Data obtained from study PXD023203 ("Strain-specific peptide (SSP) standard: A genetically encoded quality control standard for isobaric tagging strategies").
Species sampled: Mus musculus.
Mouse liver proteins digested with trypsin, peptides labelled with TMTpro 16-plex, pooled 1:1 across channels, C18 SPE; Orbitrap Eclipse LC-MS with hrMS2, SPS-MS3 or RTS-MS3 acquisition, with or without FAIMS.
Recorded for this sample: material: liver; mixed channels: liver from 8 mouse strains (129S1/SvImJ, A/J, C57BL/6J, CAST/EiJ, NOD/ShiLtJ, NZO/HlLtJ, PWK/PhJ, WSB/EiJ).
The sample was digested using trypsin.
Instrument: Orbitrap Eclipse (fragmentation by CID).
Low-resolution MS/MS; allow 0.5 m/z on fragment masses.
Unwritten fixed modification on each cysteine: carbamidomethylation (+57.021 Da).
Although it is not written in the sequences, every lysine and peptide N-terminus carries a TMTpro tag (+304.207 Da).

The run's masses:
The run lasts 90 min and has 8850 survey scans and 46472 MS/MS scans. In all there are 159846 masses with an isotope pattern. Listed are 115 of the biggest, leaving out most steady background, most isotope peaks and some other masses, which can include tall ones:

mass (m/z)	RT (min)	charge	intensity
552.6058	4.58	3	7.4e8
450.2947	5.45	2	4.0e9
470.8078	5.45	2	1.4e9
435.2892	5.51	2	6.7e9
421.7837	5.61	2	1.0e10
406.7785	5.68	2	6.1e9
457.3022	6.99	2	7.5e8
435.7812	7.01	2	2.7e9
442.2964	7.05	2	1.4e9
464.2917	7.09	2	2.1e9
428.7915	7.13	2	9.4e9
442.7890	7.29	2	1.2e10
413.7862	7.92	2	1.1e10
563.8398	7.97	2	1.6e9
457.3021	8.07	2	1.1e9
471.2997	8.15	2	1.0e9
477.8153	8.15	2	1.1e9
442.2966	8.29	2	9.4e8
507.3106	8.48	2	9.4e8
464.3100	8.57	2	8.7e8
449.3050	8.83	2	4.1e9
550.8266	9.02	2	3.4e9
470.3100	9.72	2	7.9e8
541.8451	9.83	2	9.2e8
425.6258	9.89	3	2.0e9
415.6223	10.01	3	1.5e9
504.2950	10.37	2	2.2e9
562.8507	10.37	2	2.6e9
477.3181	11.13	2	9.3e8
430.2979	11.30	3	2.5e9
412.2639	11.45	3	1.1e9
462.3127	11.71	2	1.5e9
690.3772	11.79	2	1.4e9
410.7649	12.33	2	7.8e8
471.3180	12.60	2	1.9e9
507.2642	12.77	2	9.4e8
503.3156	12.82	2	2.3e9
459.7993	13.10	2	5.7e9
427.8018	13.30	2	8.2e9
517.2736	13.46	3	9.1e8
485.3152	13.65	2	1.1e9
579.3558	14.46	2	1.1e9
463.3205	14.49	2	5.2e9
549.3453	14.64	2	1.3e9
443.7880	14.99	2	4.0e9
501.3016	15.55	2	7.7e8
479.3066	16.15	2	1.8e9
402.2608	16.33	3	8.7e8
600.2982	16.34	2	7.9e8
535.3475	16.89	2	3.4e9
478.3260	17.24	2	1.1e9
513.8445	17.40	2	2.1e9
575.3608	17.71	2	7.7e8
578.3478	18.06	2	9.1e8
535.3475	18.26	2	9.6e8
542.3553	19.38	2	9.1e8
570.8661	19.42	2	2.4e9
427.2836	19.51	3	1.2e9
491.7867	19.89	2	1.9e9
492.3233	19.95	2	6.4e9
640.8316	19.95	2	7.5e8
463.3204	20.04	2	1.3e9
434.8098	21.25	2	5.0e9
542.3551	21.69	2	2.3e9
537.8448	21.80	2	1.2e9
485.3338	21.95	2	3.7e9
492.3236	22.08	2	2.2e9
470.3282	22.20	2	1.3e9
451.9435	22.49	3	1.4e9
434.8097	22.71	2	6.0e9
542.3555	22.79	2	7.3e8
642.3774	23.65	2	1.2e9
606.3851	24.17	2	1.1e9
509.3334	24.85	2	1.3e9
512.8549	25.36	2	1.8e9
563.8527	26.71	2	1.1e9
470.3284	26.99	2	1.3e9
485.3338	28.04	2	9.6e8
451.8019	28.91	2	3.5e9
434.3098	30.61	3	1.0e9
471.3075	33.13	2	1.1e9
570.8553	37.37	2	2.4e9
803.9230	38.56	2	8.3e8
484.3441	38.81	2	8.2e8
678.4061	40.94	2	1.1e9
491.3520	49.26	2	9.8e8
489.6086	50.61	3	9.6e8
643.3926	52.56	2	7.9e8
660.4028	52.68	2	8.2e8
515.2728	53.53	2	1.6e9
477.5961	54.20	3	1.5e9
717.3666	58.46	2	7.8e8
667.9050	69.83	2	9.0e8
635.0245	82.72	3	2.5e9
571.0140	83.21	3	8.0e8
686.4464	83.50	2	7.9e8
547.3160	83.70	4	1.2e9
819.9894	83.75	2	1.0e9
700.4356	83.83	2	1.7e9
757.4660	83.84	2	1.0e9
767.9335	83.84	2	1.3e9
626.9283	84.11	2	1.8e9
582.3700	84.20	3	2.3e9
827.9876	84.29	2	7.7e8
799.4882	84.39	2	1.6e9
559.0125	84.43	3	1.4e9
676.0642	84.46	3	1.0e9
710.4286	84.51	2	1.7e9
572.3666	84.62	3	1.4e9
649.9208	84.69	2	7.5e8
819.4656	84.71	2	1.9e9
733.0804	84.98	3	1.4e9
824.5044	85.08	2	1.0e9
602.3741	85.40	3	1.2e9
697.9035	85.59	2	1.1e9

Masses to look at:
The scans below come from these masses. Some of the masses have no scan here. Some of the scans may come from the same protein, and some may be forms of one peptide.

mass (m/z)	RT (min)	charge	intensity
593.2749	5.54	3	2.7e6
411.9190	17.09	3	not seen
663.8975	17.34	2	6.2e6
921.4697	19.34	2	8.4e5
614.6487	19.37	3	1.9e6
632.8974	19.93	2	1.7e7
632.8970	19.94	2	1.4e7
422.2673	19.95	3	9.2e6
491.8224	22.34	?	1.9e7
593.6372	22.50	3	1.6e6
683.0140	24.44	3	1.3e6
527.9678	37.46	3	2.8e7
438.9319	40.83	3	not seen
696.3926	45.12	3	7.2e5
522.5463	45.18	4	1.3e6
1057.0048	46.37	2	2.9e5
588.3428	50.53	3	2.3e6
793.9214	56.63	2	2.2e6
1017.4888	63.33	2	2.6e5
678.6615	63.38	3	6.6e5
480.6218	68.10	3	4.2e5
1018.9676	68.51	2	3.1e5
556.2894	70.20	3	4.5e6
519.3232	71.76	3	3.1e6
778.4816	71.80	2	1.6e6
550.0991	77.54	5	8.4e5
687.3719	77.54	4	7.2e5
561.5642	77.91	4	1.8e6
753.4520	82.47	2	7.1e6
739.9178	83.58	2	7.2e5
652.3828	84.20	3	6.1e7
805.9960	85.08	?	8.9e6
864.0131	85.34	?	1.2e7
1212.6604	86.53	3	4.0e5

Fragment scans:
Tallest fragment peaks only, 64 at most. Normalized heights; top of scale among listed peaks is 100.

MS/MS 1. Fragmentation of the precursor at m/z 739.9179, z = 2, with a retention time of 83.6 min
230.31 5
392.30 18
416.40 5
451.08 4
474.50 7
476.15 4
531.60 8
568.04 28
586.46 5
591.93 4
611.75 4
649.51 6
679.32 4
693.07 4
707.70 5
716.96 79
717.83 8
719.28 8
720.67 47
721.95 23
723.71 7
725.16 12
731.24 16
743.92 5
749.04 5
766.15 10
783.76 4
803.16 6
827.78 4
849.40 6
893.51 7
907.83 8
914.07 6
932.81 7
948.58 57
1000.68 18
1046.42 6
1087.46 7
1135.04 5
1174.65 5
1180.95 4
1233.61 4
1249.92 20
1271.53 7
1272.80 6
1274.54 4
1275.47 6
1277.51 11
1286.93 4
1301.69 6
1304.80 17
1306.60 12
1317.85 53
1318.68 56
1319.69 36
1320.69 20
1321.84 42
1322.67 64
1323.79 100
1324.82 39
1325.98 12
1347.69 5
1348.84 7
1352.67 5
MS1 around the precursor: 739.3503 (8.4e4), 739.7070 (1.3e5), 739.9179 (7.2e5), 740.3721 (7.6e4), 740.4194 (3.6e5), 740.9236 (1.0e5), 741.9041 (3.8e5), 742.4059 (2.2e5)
Fragment ions: b(1) (392.30), b(4) (649.51), p-H2O^2 (731.24), b(6) (849.40), b(7) (948.58), y(9) (1000.68), b(9) (1233.61), b(10) (1304.80)
ID: SSGLT(fo)AVWVAR
Confidence: low
Protein: Coatomer subunit alpha (Copa, Q8CIE6), if the peptide is right

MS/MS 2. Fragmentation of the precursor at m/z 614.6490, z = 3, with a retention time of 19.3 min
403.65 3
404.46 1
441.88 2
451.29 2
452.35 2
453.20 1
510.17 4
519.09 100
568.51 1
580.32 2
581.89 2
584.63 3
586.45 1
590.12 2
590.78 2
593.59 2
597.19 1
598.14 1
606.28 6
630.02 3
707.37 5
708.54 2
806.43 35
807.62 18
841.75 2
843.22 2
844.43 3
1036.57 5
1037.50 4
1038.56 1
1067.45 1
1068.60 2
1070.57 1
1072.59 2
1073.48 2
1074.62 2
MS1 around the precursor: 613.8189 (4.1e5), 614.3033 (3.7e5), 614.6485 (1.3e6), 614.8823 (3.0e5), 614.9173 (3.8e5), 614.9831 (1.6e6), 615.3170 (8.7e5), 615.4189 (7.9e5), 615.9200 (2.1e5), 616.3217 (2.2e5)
Fragment ions: y(8)^2 (441.88), y(10)^2 (519.09), b(10)^2 (630.02), b(4) (707.37), b(4) M+1 (708.54), b(5) (806.43), b(5) M+1 (807.62), y(10) (1036.57)
ID: EESGVPGPNSPPTNR
Confidence: fairly high
Protein: Equilibrative nucleoside transporter 1 (Slc29a1, Q9JIM1)

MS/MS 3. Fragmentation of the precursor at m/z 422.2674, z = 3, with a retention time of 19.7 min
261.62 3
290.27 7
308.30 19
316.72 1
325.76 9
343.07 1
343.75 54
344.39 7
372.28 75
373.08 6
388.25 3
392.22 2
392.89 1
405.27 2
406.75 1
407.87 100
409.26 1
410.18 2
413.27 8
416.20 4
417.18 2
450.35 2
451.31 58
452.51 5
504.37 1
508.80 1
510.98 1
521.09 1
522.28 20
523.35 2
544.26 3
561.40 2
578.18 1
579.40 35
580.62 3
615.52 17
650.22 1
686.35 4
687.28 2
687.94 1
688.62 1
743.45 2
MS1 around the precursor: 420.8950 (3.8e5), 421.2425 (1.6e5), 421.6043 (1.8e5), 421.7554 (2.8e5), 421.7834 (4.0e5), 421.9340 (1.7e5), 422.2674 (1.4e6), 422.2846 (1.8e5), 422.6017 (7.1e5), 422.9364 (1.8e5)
Fragment ions: y(2)^2 (261.62), y(3)^2 (290.27), b(4)^2 (308.30), y(4)^2 (325.76), b(5)^2 (343.75), b(6)^2 (372.28), b(7)^2 (407.87), y(1) (451.31), y(2) (522.28), y(2) M+1 (523.35), b(3) (544.26), y(3) (579.40), b(4) (615.52), b(5) (686.35), b(5) M+1 (687.28)
ID: PAAAAGAK
Confidence: high
Protein: Histone H1.4 (H1-4, P43274) (or a close relative)

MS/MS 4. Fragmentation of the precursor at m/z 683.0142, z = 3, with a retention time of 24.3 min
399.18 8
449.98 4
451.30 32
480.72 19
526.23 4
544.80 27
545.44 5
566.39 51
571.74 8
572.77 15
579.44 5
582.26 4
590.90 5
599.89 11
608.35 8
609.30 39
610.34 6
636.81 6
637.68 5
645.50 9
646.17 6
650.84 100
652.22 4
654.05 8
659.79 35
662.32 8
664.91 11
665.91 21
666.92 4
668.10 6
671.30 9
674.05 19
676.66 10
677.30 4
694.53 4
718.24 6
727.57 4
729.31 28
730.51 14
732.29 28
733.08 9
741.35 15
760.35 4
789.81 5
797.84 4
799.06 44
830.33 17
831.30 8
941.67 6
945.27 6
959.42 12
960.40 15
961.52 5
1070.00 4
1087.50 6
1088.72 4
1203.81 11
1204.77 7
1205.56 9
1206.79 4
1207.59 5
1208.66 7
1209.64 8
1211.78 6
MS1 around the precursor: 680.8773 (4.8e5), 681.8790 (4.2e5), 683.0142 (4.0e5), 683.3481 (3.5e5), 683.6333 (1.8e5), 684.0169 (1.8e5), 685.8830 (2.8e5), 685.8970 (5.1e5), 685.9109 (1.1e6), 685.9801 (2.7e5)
Fragment ions: b(4)^2 (399.18), y(1) (451.30), b(5)^2 or y(5)^2 (480.72), y(2) (566.39), b(7)^2 (609.30), b(8)-H2O^2 (650.84), b(8)^2 (659.79), y(3) (729.31), b(9)-H2O^2 (732.29), b(9)^2 (741.35), b(10)-H2O^2 (789.81), b(10)^2 (799.06), y(4) (830.33), y(4) M+1 (831.30), y(5) (959.42), b(5) (960.40), b(5) M+1 (961.52), y(6) (1087.50)
ID: PHEEYQETYDK
Confidence: high
Protein: H/ACA ribonucleoprotein complex subunit 2 (Nhp2, Q9CRB2)

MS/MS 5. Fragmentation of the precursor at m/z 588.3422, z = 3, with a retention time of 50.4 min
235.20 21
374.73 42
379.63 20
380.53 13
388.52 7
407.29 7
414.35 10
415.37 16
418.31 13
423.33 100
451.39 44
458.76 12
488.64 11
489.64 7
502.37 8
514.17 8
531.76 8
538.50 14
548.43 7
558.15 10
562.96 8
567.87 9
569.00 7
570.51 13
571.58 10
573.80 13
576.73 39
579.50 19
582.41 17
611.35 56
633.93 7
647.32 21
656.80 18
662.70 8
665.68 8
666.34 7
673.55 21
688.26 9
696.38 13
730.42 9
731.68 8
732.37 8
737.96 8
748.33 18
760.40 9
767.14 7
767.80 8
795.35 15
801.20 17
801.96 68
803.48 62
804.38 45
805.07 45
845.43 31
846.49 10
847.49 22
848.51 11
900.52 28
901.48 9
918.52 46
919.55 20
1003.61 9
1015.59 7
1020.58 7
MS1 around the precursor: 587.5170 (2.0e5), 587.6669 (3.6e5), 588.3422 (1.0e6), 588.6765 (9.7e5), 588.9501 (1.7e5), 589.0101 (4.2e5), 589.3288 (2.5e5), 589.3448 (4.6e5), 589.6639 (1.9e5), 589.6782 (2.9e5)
Fragment ions: y(3)^2 (374.73), b(5)-H2O^2 (415.37), b(1) (418.31), y(4)^2 (423.33), y(1) (451.39), y(5)^2 (458.76), y(6)^2 (502.37), b(8)-H2O^2 (567.87), b(8)^2 (576.73), p-H2O^3 (582.41), y(2) (611.35), b(3) (647.32), b(9)^2 (656.80), y(9)^2 (673.55), y(3)-H2O (730.42), y(3) (748.33), b(4) (760.40), y(4) (845.43), y(4) M+1 (846.49), b(5) (847.49), b(5) M+1 (848.51), b(6)-H2O (900.52), b(6)-H2O M+1 (901.48), b(6) (918.52), b(6) M+1 (919.55), y(6) (1003.61), b(7) (1015.59)
ID: ITQLSAPHCK
Confidence: high
Protein: 2-aminomuconic semialdehyde dehydrogenase (Aldh8a1, Q8BH00)

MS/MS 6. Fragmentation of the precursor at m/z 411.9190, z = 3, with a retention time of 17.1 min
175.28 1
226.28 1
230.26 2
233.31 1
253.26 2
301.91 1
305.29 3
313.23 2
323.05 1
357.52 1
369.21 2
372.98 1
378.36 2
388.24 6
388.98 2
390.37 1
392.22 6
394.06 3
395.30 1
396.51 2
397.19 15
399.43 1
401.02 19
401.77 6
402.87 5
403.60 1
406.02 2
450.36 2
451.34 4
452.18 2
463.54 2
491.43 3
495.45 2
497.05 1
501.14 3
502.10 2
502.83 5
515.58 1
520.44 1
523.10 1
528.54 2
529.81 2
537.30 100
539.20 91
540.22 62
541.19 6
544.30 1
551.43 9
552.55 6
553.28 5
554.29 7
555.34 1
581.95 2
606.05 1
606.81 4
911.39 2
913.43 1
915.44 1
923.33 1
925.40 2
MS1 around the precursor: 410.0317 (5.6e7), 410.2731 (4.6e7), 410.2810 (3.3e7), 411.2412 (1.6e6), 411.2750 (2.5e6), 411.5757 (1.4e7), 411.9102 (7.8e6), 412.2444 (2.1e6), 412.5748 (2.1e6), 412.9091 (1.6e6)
Fragment ions: -
ID: no confident match

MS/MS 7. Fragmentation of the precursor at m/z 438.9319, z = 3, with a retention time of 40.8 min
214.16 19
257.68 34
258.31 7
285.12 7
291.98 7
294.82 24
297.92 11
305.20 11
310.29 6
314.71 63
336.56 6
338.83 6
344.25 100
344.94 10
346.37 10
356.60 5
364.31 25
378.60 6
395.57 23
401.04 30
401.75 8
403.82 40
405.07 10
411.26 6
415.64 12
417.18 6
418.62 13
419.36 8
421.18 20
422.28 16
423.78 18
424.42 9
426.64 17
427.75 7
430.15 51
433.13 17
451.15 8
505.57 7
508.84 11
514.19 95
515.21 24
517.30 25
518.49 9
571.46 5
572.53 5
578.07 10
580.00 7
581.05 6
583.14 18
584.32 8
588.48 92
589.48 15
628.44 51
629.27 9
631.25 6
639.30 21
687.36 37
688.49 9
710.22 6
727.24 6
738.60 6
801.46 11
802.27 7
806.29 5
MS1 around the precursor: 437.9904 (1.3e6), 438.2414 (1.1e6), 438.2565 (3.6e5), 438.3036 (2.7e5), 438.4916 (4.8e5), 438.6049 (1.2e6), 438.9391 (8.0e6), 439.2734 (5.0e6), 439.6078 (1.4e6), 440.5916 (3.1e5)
Fragment ions: y(4)^2 (257.68), y(5)^2 (314.71), b(4)^2 (344.25), y(6)^2 (364.31), y(3) (417.18), p-H2O^3 (433.13), y(4) (514.19), y(4) M+1 (515.21), b(2) (517.30), b(2) M+1 (518.49), b(3) (588.48), b(3) M+1 (589.48), y(5) (628.44), y(5) M+1 (629.27), b(4) (687.36), b(4) M+1 (688.49), y(6) (727.24), b(5) (801.46), b(5) M+1 (802.27)
ID: VLAVNPQNR
Confidence: high
Protein: Peptidyl-prolyl cis-trans isomerase FKBP5 (Fkbp5, Q64378)

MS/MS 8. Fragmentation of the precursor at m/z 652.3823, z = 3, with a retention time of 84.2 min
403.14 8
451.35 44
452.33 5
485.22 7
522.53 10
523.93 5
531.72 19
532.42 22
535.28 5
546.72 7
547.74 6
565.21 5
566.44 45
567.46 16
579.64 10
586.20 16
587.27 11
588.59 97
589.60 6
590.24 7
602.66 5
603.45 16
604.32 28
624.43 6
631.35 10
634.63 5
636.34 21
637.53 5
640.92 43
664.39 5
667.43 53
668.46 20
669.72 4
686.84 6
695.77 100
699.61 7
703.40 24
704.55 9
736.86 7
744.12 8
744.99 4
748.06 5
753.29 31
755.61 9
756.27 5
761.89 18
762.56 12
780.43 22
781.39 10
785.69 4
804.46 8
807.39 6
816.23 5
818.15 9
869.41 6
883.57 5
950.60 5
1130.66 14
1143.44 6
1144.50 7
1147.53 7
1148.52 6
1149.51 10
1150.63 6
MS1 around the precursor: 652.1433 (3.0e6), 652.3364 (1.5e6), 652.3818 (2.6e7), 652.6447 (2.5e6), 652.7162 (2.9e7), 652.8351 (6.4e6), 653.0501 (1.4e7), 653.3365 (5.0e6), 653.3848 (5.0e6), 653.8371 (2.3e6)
Fragment ions: y(1) (451.35), y(1) M+1 (452.33), b(8)^2 (531.72), y(2) (566.44), y(2) M+1 (567.46), b(9)-H2O^2 (579.64), b(9)^2 (588.59), b(3) (590.24), y(3) (667.43), y(3) M+1 (668.46), b(11)^2 (695.77), b(4) (703.40), b(4) M+1 (704.55), b(12)-H2O^2 (744.12), b(12)^2 (753.29), y(4)-H2O (762.56), y(4) (780.43), y(4) M+1 (781.39), b(5) (804.46), y(6) (950.60)
ID: DAVITSNGLLTDK
Confidence: high
Protein: Alpha-aminoadipic semialdehyde synthase, mitochondrial (Aass, Q99K67)

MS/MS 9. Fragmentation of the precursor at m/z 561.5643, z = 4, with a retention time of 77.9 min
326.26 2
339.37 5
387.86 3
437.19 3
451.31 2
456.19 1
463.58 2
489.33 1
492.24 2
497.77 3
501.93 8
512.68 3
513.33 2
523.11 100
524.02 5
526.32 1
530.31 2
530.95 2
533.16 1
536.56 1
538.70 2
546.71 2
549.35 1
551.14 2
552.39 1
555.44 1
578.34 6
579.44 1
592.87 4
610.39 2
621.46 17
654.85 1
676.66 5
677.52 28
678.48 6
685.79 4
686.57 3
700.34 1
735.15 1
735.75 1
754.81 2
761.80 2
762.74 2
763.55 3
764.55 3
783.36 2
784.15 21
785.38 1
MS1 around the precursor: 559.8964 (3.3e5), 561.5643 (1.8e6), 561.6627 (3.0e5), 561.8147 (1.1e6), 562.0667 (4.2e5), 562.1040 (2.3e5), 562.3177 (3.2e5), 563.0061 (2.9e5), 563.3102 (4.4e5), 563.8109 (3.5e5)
Fragment ions: b(7)^2 (501.93), y(11)^3 (523.11), b(3) (578.34), b(3) M+1 (579.44), y(7)^2 (592.87), y(8)^2 (621.46), b(4) (677.52), b(4) M+1 (678.48), y(11)^2 (784.15)
ID: SSVVPVEGCPELPHK
Confidence: high
Protein: Alpha-aminoadipic semialdehyde synthase, mitochondrial (Aass, Q99K67)

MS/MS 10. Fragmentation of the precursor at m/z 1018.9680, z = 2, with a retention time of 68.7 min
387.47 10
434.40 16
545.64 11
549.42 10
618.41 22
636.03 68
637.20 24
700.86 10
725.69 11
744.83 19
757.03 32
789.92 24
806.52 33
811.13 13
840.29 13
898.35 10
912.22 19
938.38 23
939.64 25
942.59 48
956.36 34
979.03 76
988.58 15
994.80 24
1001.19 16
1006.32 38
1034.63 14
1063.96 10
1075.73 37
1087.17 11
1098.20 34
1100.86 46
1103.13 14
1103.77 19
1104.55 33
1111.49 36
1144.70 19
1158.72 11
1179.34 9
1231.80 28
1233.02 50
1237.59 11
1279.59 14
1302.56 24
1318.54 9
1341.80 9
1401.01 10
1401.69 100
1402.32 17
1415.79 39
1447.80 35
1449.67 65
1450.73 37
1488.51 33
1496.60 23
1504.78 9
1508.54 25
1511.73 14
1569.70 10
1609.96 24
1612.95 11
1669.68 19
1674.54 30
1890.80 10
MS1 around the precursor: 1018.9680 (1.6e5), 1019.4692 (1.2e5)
Fragment ions: b(2)-H2O or y(5) (549.42), y(6) (636.03), y(6) M+1 (637.20), y(8) (806.52), b(4) (811.13), b(5)-H2O (956.36), b(9) (1401.69), b(10) (1488.51), y(14) (1569.70), b(12) (1674.54), b(14) (1890.80)
ID: YVEDYEQGLSGETDQ
Confidence: high
Protein: P2X purinoceptor (P2rx4, Q9Z257)

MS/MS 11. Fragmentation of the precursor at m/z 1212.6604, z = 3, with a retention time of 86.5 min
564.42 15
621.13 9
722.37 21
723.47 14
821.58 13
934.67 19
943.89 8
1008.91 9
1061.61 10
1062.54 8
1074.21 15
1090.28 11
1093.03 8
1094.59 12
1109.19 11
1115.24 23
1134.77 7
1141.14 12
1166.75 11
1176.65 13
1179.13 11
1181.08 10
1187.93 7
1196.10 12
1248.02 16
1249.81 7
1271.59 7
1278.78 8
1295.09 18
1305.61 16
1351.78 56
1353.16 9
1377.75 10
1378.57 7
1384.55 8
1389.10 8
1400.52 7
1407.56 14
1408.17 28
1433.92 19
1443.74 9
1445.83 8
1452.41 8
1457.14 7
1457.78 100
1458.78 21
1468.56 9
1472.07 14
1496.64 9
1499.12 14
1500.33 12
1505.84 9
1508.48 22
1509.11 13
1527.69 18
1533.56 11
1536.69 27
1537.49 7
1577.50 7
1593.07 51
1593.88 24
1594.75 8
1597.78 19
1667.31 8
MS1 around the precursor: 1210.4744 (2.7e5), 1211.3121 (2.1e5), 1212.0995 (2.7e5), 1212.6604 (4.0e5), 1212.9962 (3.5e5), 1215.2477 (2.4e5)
Fragment ions: y(2) (564.42), y(4) (722.37), y(5) (821.58), y(6) (934.67), b(14)^2 (943.89), b(15)^2 (1008.91), b(17)-H2O^2 (1093.03), b(18)^2 (1166.75), y(8) (1176.65), b(20)^2 (1295.09), b(21)^2 (1351.78), b(22)^2 (1408.17), y(10) (1433.92), b(23)^2 (1457.78), b(11) (1496.64), b(24)^2 (1508.48), b(25)^2 (1536.69), b(26)^2 or y(26)-H2O^2 (1593.07)
ID: Q(deam)FAPIHAEAPEFIEMSVEQEILVTGIK
Confidence: fairly high
Protein: ATP synthase F(1) complex catalytic subunit beta, mitochondrial (Atp5f1b, P56480)

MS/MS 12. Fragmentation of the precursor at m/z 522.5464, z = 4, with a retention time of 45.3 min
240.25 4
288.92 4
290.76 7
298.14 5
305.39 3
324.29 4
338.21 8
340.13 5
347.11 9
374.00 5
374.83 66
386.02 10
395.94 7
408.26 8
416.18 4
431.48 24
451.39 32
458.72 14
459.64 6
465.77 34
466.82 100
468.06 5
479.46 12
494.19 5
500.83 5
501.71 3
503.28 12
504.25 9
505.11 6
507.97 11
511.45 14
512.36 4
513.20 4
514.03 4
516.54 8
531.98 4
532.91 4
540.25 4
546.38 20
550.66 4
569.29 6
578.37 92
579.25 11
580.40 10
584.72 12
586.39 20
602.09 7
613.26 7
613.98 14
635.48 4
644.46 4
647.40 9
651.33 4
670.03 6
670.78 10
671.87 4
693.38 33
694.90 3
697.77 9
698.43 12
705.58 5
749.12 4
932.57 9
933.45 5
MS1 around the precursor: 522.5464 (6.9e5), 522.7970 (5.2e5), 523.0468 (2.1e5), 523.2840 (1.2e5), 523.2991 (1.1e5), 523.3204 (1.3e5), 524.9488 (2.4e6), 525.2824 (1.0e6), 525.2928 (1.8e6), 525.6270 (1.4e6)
Fragment ions: y(4)^2 (374.83), b(6)^2 (431.48), y(1) (451.39), y(6)^2 (458.72), b(7)^2 (466.82), b(2)-H2O (503.28), y(9)^2 (578.37), b(10)^2 (586.39), y(10)^2 (613.98), y(3) (651.33), b(12)^2 (670.78), b(4) (693.38), y(12)^2 (697.77), b(7) (932.57), b(7) M+1 (933.45)
ID: SETAPAAPAAPAPAEK
Confidence: high
Protein: Histone H1.4 (H1-4, P43274)

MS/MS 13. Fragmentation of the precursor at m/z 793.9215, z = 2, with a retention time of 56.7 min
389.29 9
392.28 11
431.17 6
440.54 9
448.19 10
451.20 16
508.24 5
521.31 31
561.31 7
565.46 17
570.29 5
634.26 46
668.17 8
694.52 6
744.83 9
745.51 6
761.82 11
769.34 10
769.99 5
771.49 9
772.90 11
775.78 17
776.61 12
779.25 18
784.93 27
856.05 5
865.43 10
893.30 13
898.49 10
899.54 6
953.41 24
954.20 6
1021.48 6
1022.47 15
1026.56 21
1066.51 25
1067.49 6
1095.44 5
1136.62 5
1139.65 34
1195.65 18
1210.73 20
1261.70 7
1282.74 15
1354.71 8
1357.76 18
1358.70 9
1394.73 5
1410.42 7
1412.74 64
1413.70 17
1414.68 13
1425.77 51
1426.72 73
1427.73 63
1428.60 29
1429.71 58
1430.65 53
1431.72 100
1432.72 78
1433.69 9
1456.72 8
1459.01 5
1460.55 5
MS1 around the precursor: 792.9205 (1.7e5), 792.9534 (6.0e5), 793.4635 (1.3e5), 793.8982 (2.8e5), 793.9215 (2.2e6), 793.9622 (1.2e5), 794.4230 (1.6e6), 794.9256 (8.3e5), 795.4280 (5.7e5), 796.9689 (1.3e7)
Fragment ions: b(1) (392.28), y(4)-NH3 (431.17), y(4) (448.19), b(2) (521.31), y(5) (561.31), b(3) (634.26), p-H2O^2 (784.93), b(5) (898.49), b(5) M+1 (899.54), y(8) (953.41), b(6) (1026.56), y(9) (1066.51), y(9) M+1 (1067.49), b(7) (1139.65), y(10) (1195.65), b(8) (1210.73), b(10)-H2O (1394.73), b(10) (1412.74), b(10) M+1 (1413.70)
ID: SELYTQIASDR
Confidence: high
Protein: Peroxisomal succinyl-coenzyme A thioesterase (Acot4, Q8BWN8)

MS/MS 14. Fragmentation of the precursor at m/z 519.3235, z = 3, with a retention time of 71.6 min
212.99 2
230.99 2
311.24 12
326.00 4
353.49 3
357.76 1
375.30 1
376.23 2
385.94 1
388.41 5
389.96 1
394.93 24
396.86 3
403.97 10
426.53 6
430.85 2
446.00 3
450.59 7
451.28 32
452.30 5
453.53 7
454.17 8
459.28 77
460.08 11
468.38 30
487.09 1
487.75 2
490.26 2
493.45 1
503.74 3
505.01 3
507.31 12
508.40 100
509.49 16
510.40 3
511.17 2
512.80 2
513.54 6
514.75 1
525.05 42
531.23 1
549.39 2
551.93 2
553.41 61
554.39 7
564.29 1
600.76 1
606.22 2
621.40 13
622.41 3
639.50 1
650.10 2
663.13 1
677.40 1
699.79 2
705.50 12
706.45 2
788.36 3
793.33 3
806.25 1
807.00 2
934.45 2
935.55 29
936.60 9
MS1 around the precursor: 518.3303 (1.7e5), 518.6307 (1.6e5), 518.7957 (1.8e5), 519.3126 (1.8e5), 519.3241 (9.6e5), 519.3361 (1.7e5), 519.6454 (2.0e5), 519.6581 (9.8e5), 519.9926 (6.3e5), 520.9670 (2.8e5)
Fragment ions: y(3)^2 (311.24), b(5)-H2O^2 (394.93), b(5)^2 (403.97), y(5)^2 (426.53), y(1) (451.28), y(1) M+1 (452.30), b(6)-H2O^2 (459.28), b(6)^2 (468.38), y(2) (508.40), y(2) M+1 (509.49), b(7)^2 (525.05), b(8)^2 (553.41), y(3) (621.40), y(3) M+1 (622.41), b(4) (705.50), b(4) M+1 (706.45), b(6) (935.55), b(6) M+1 (936.60)
ID: VTTVTEIGK
Confidence: high
Protein: Coatomer subunit alpha (Copa, Q8CIE6)

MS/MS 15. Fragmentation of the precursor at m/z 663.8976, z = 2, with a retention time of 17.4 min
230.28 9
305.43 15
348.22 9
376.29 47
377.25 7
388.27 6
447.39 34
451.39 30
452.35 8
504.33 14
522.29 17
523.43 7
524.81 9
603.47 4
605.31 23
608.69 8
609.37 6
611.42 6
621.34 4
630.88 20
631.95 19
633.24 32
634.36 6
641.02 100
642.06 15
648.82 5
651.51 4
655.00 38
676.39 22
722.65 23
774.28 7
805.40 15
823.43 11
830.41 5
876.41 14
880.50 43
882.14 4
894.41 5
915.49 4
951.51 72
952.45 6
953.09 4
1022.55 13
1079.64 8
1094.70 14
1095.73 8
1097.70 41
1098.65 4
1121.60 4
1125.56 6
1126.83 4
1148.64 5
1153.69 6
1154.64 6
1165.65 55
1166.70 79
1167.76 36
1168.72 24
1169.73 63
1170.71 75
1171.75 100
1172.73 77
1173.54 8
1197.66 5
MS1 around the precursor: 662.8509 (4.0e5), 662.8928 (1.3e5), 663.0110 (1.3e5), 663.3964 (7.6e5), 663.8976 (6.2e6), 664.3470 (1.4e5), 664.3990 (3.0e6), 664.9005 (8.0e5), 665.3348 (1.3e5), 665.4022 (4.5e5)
Fragment ions: a(1) (348.22), b(1) (376.29), b(1) M+1 (377.25), b(2) (447.39), y(1) (451.39), y(1) M+1 (452.35), b(3) (504.33), y(2) (522.29), y(2) M+1 (523.43), b(4) (605.31), y(3) (651.51), p-H2O^2 (655.00), b(5) (676.39), b(6) (805.40), y(5) (823.43), b(7) (876.41), y(6) (880.50), y(7) (951.51), y(7) M+1 (952.45)
ID: AAGTAT(fo)AK
Confidence: fairly high
Protein: Histone H1.4 (H1-4, P43274)

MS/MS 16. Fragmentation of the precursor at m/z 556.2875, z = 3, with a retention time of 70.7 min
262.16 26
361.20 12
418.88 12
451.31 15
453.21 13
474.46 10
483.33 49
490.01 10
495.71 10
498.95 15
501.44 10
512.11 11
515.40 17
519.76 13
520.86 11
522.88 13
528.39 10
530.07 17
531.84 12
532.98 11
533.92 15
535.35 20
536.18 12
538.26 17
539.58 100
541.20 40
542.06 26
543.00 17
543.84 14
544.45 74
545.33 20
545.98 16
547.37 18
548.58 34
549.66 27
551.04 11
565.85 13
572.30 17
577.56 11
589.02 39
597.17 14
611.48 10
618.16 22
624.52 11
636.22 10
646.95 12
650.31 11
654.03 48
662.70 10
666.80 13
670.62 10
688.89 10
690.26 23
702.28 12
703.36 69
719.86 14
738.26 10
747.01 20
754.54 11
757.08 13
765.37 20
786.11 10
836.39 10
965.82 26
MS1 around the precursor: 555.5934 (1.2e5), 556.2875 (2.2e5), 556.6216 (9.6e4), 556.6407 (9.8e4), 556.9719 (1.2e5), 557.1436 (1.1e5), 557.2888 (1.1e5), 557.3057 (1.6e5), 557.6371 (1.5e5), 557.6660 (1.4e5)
Fragment ions: y(2) (262.16), y(3) (361.20), y(4) or b(6)-H2O^2 (474.46), b(6)^2 (483.33), b(7)^2 (539.58), b(3) (650.31), b(9)^2 (654.03), y(6) (702.28), b(10)^2 (703.36), b(11)^2 (747.01), b(4) (765.37), b(5) (836.39)
ID: TDT(fo)DAELDLVSR
Confidence: low
Could also be: T(fo)DTDAELDLVSR - low
Protein: C-1-tetrahydrofolate synthase, cytoplasmic (Mthfd1, Q922D8)

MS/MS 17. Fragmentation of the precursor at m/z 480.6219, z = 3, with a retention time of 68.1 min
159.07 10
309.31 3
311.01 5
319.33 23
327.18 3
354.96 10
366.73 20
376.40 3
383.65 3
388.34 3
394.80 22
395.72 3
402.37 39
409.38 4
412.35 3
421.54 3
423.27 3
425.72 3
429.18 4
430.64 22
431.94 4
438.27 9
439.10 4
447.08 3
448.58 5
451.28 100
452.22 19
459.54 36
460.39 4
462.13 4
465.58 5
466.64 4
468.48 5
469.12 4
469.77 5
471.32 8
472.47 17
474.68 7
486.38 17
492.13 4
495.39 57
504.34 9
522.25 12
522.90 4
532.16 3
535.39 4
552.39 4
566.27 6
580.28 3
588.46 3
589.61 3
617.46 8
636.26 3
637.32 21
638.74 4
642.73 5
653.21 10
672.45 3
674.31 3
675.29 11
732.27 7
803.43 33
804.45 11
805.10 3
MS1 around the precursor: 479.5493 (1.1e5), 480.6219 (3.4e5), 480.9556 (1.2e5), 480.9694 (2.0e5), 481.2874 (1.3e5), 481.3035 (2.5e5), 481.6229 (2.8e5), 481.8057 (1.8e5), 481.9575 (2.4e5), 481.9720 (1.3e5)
Fragment ions: W immonium (159.07), y(2)^2 (319.33), y(3)^2 (354.96), b(4)^2 (366.73), b(5)^2 (402.37), y(4)^2 (412.35), y(1) (451.28), y(1) M+1 (452.22), b(6)-H2O^2 or b(2)-H2O (486.38), b(6)^2 (495.39), b(2) (504.34), b(3) (617.46), y(2) (637.32), b(4) (732.27), b(5) (803.43), b(5) M+1 (804.45)
ID: AQIDAWK
Confidence: high
Protein: Peroxisomal succinyl-coenzyme A thioesterase (Acot4, Q8BWN8)

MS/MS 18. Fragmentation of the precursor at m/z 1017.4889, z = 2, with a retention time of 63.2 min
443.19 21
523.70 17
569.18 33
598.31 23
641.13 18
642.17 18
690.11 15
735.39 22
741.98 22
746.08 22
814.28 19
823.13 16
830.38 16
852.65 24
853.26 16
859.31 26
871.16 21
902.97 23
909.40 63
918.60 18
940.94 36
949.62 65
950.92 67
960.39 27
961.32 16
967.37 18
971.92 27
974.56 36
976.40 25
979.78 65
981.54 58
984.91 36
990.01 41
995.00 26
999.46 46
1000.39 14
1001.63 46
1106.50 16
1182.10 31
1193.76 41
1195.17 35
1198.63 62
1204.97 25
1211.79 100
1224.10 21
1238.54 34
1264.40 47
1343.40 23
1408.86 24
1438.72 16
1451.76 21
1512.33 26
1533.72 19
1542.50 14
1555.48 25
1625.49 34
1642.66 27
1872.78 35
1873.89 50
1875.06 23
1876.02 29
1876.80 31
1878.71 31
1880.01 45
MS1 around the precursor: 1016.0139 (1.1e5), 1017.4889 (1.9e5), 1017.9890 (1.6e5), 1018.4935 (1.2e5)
Fragment ions: a(3) (598.31), y(7) (909.40), b(9) (1238.54), y(12) (1408.86), y(13) (1555.48), y(14) (1642.66)
ID: SSFANQGEICLCTSR
Confidence: fairly high
Protein: 2-aminomuconic semialdehyde dehydrogenase (Aldh8a1, Q8BH00)

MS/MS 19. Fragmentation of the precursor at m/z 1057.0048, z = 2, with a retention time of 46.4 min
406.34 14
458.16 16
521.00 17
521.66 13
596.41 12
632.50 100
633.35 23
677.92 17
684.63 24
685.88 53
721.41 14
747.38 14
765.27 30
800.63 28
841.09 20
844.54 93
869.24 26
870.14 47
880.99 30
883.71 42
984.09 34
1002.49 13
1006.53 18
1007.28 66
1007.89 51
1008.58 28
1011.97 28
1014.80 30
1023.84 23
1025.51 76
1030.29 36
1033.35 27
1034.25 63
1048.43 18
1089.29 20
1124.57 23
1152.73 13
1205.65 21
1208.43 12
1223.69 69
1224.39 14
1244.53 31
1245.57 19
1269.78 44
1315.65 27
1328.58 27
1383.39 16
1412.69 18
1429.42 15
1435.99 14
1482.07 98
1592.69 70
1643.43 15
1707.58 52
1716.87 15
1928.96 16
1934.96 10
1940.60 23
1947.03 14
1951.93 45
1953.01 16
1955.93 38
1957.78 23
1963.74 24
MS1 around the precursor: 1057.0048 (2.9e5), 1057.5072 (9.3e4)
Fragment ions: b(1) (406.34), y(4) (458.16), y(6) (632.50), y(6) M+1 (633.35), y(7) (747.38), y(8) (844.54), b(5) (869.24), y(10) (1030.29), y(12) (1244.53), y(12) M+1 (1245.57), b(9) (1269.78), y(13) (1315.65), y(14)-NH3 (1412.69), y(14) (1429.42), y(15) (1592.69), y(16) (1707.58)
ID: TDYNAS(fo)VSVPDSSGPER
Confidence: fairly high
Protein: Heterogeneous nuclear ribonucleoprotein K (Hnrnpk, P61979)

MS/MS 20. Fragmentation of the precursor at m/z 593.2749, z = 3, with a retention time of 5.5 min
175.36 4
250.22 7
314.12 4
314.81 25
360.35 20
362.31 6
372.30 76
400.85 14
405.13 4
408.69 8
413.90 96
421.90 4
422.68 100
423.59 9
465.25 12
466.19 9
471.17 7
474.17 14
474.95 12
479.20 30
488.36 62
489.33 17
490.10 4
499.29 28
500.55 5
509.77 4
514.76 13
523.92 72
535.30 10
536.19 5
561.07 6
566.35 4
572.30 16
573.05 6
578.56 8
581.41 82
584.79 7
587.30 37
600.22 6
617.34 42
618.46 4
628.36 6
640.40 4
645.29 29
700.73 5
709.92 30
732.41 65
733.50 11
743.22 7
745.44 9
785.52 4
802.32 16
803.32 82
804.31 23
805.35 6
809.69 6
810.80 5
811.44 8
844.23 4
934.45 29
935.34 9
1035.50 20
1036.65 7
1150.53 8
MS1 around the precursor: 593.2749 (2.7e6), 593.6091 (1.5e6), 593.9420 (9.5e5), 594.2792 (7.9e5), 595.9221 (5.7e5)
Fragment ions: b(2)^2 (250.22), b(3)^2 (314.81), y(3) (360.35), b(1) (362.31), b(4)^2 (372.30), b(5)^2 (422.68), b(6)-H2O^2 (479.20), b(6)^2 (488.36), y(4) (489.33), b(2) (499.29), b(7)-H2O^2 (514.76), b(7)^2 (523.92), b(8)-H2O^2 (572.30), b(8)^2 (581.41), p-H2O^3 (587.30), y(5) (617.34), y(5) M+1 (618.46), b(3) (628.36), y(11)^2 (640.40), b(9)^2 (645.29), b(10)^2 (709.92), y(6) (732.41), y(6) M+1 (733.50), b(11)^2 (745.44), b(12)^2 (802.32), y(7) (803.32), y(7) M+1 (804.31), y(8) (934.45), y(8) M+1 (935.34), y(9) (1035.50), y(9) M+1 (1036.65), y(10) (1150.53)
ID: GHEDTMADQEANR
Confidence: high
Protein: Serum amyloid A-2 protein (Saa2, P05367)

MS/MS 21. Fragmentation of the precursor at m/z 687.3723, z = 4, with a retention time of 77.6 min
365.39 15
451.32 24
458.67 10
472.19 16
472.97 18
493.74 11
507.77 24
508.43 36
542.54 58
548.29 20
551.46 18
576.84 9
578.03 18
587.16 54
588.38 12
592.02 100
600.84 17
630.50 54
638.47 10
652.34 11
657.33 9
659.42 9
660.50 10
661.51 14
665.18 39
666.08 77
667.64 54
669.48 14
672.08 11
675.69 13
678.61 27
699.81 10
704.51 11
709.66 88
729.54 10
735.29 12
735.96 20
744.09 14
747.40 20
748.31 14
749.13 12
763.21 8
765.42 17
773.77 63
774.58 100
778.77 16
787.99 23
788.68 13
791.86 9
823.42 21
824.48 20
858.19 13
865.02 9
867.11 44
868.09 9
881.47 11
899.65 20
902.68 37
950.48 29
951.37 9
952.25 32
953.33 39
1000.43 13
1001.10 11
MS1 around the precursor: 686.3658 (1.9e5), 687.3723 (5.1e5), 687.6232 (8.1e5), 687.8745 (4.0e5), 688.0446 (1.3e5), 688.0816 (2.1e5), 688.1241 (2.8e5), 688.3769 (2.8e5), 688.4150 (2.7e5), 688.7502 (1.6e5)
Fragment ions: y(1) (451.32), b(7)^2 (507.77), y(2) (548.29), b(8)^2 (551.46), b(9)^2 (600.84), y(9)^2 (630.50), b(3) (660.50), y(10)^2 (666.08), y(17)^3 (667.64), y(11)^2 (709.66), b(4) (747.40), y(12)^2 (773.77), b(13)^2 (787.99), y(13)^2 (823.42), y(14)^2 (867.11), y(15)^2 (902.68), y(16)^2 (952.25)
ID: HAFSPVASVESASGETLHSPK
Confidence: high
Protein: Alpha-2-HS-glycoprotein (Ahsg, P29699)

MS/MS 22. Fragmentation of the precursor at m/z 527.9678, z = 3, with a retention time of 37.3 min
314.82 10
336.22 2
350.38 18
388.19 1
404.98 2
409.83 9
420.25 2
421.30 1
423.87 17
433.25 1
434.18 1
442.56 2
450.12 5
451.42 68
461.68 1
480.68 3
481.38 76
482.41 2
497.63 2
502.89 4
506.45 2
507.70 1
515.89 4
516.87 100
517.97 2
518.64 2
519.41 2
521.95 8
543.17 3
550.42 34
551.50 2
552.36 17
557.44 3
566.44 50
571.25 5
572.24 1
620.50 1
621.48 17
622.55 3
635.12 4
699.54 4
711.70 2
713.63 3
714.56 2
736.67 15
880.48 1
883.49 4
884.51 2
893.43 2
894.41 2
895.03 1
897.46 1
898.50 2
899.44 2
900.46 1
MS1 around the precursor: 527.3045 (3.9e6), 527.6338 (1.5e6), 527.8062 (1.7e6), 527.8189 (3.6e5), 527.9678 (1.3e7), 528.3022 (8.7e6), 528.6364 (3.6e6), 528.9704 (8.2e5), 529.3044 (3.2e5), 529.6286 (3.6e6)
Fragment ions: b(3)^2 (314.82), b(4)^2 (350.38), b(5)^2 (423.87), y(1) (451.42), b(6)^2 (481.38), y(7)^2 (506.45), b(7)^2 (516.87), y(2) (550.42), y(2) M+1 (551.50), b(8)^2 (566.44), b(2) (571.25), b(2) M+1 (572.24), y(3) (621.48), y(3) M+1 (622.55), b(4) (699.54), y(4) (736.67), y(5) (883.49), y(5) M+1 (884.51)
ID: EHGAFDAVK
Confidence: high
Protein: C-1-tetrahydrofolate synthase, cytoplasmic (Mthfd1, Q922D8)

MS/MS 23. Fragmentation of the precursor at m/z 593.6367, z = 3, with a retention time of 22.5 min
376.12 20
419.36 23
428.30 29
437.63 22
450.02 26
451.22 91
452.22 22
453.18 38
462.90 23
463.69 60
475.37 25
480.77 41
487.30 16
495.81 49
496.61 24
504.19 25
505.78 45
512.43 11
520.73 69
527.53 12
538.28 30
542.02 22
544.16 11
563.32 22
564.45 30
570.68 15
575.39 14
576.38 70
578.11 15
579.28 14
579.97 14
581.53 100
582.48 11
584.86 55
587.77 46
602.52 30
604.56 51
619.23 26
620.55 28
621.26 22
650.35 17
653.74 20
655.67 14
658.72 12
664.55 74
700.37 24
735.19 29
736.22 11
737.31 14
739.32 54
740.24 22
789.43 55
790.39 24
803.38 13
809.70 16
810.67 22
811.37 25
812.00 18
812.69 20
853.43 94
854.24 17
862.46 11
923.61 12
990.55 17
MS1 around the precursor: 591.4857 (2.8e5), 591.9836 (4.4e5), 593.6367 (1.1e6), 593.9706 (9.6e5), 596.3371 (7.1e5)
Fragment ions: b(6)^2 (463.69), b(2) (475.37), y(8)^2 (495.81), b(7)^2 (520.73), y(5) (576.38), p-H2O^3 (587.77), b(8)^2 (602.52), b(3) (604.56), y(6) (739.32), y(6) M+1 (740.24), b(5) (789.43), b(5) M+1 (790.39), y(7) (853.43), y(7) M+1 (854.24), y(8) (990.55)
ID: AVEGQHNYLCAGR
Confidence: high
Protein: Glucocorticoid receptor (Nr3c1, P06537)

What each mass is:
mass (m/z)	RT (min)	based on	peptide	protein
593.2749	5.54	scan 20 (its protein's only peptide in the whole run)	GHEDTMADQEANR	Saa2 (rests on one peptide)
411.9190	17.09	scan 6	no label	-
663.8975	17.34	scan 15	AAGTAT(fo)AK	H1-4
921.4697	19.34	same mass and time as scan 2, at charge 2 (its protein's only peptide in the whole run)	EESGVPGPNSPPTNR	Slc29a1 (rests on one peptide)
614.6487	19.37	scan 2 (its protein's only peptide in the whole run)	EESGVPGPNSPPTNR	Slc29a1 (rests on one peptide)
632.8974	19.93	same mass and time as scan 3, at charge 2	PAAAAGAK	H1-4 (or a close relative)
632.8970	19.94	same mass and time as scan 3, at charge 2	PAAAAGAK	H1-4 (or a close relative)
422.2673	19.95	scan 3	PAAAAGAK	H1-4 (or a close relative)
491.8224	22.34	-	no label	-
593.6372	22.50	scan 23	AVEGQHNYLCAGR	Nr3c1
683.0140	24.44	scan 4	PHEEYQETYDK	Nhp2
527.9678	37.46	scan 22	EHGAFDAVK	Mthfd1
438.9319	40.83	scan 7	VLAVNPQNR	Fkbp5
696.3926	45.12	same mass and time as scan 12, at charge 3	SETAPAAPAAPAPAEK	H1-4
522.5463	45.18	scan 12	SETAPAAPAAPAPAEK	H1-4
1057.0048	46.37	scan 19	TDYNAS(fo)VSVPDSSGPER	Hnrnpk
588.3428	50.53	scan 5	ITQLSAPHCK	Aldh8a1
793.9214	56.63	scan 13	SELYTQIASDR	Acot4
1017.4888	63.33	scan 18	SSFANQGEICLCTSR	Aldh8a1
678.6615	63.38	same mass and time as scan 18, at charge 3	SSFANQGEICLCTSR	Aldh8a1
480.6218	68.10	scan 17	AQIDAWK	Acot4
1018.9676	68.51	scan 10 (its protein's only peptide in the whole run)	YVEDYEQGLSGETDQ	P2rx4 (rests on one peptide)
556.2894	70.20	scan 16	TDT(fo)DAELDLVSR (site uncertain)	Mthfd1
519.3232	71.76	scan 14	VTTVTEIGK	Copa
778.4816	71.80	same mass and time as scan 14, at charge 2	VTTVTEIGK	Copa
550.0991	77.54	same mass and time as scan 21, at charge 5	HAFSPVASVESASGETLHSPK	Ahsg
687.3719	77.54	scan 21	HAFSPVASVESASGETLHSPK	Ahsg
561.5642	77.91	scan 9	SSVVPVEGCPELPHK	Aass
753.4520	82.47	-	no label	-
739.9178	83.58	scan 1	SSGLT(fo)AVWVAR (only a guess)	Copa, if the peptide is right
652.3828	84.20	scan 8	DAVITSNGLLTDK	Aass
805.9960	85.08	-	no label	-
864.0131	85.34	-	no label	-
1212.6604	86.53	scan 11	Q(deam)FAPIHAEAPEFIEMSVEQEILVTGIK	Atp5f1b

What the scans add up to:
- Scans 3, 12 and 15: 3 peptides of Histone H1.4 (H1-4, P43274). These scans cover residues 2-17, 141-148 and 161-168 of its 219 residues. 1 of the peptides could also come from a close relative.
- Scans 5 and 18: 2 peptides of 2-aminomuconic semialdehyde dehydrogenase (Aldh8a1, Q8BH00). These scans cover residues 239-248 and 278-292 of its 487 residues.
- Scans 8 and 9: 2 peptides of Alpha-aminoadipic semialdehyde synthase, mitochondrial (Aass, Q99K67). These scans cover residues 334-348 and 446-458 of its 926 residues.
- Scans 13 and 17: 2 peptides of Peroxisomal succinyl-coenzyme A thioesterase (Acot4, Q8BWN8). These scans cover residues 331-341 and 394-400 of its 421 residues.
- Scans 16 and 22: 2 peptides of C-1-tetrahydrofolate synthase, cytoplasmic (Mthfd1, Q922D8). These scans cover residues 761-772 and 776-784 of its 935 residues.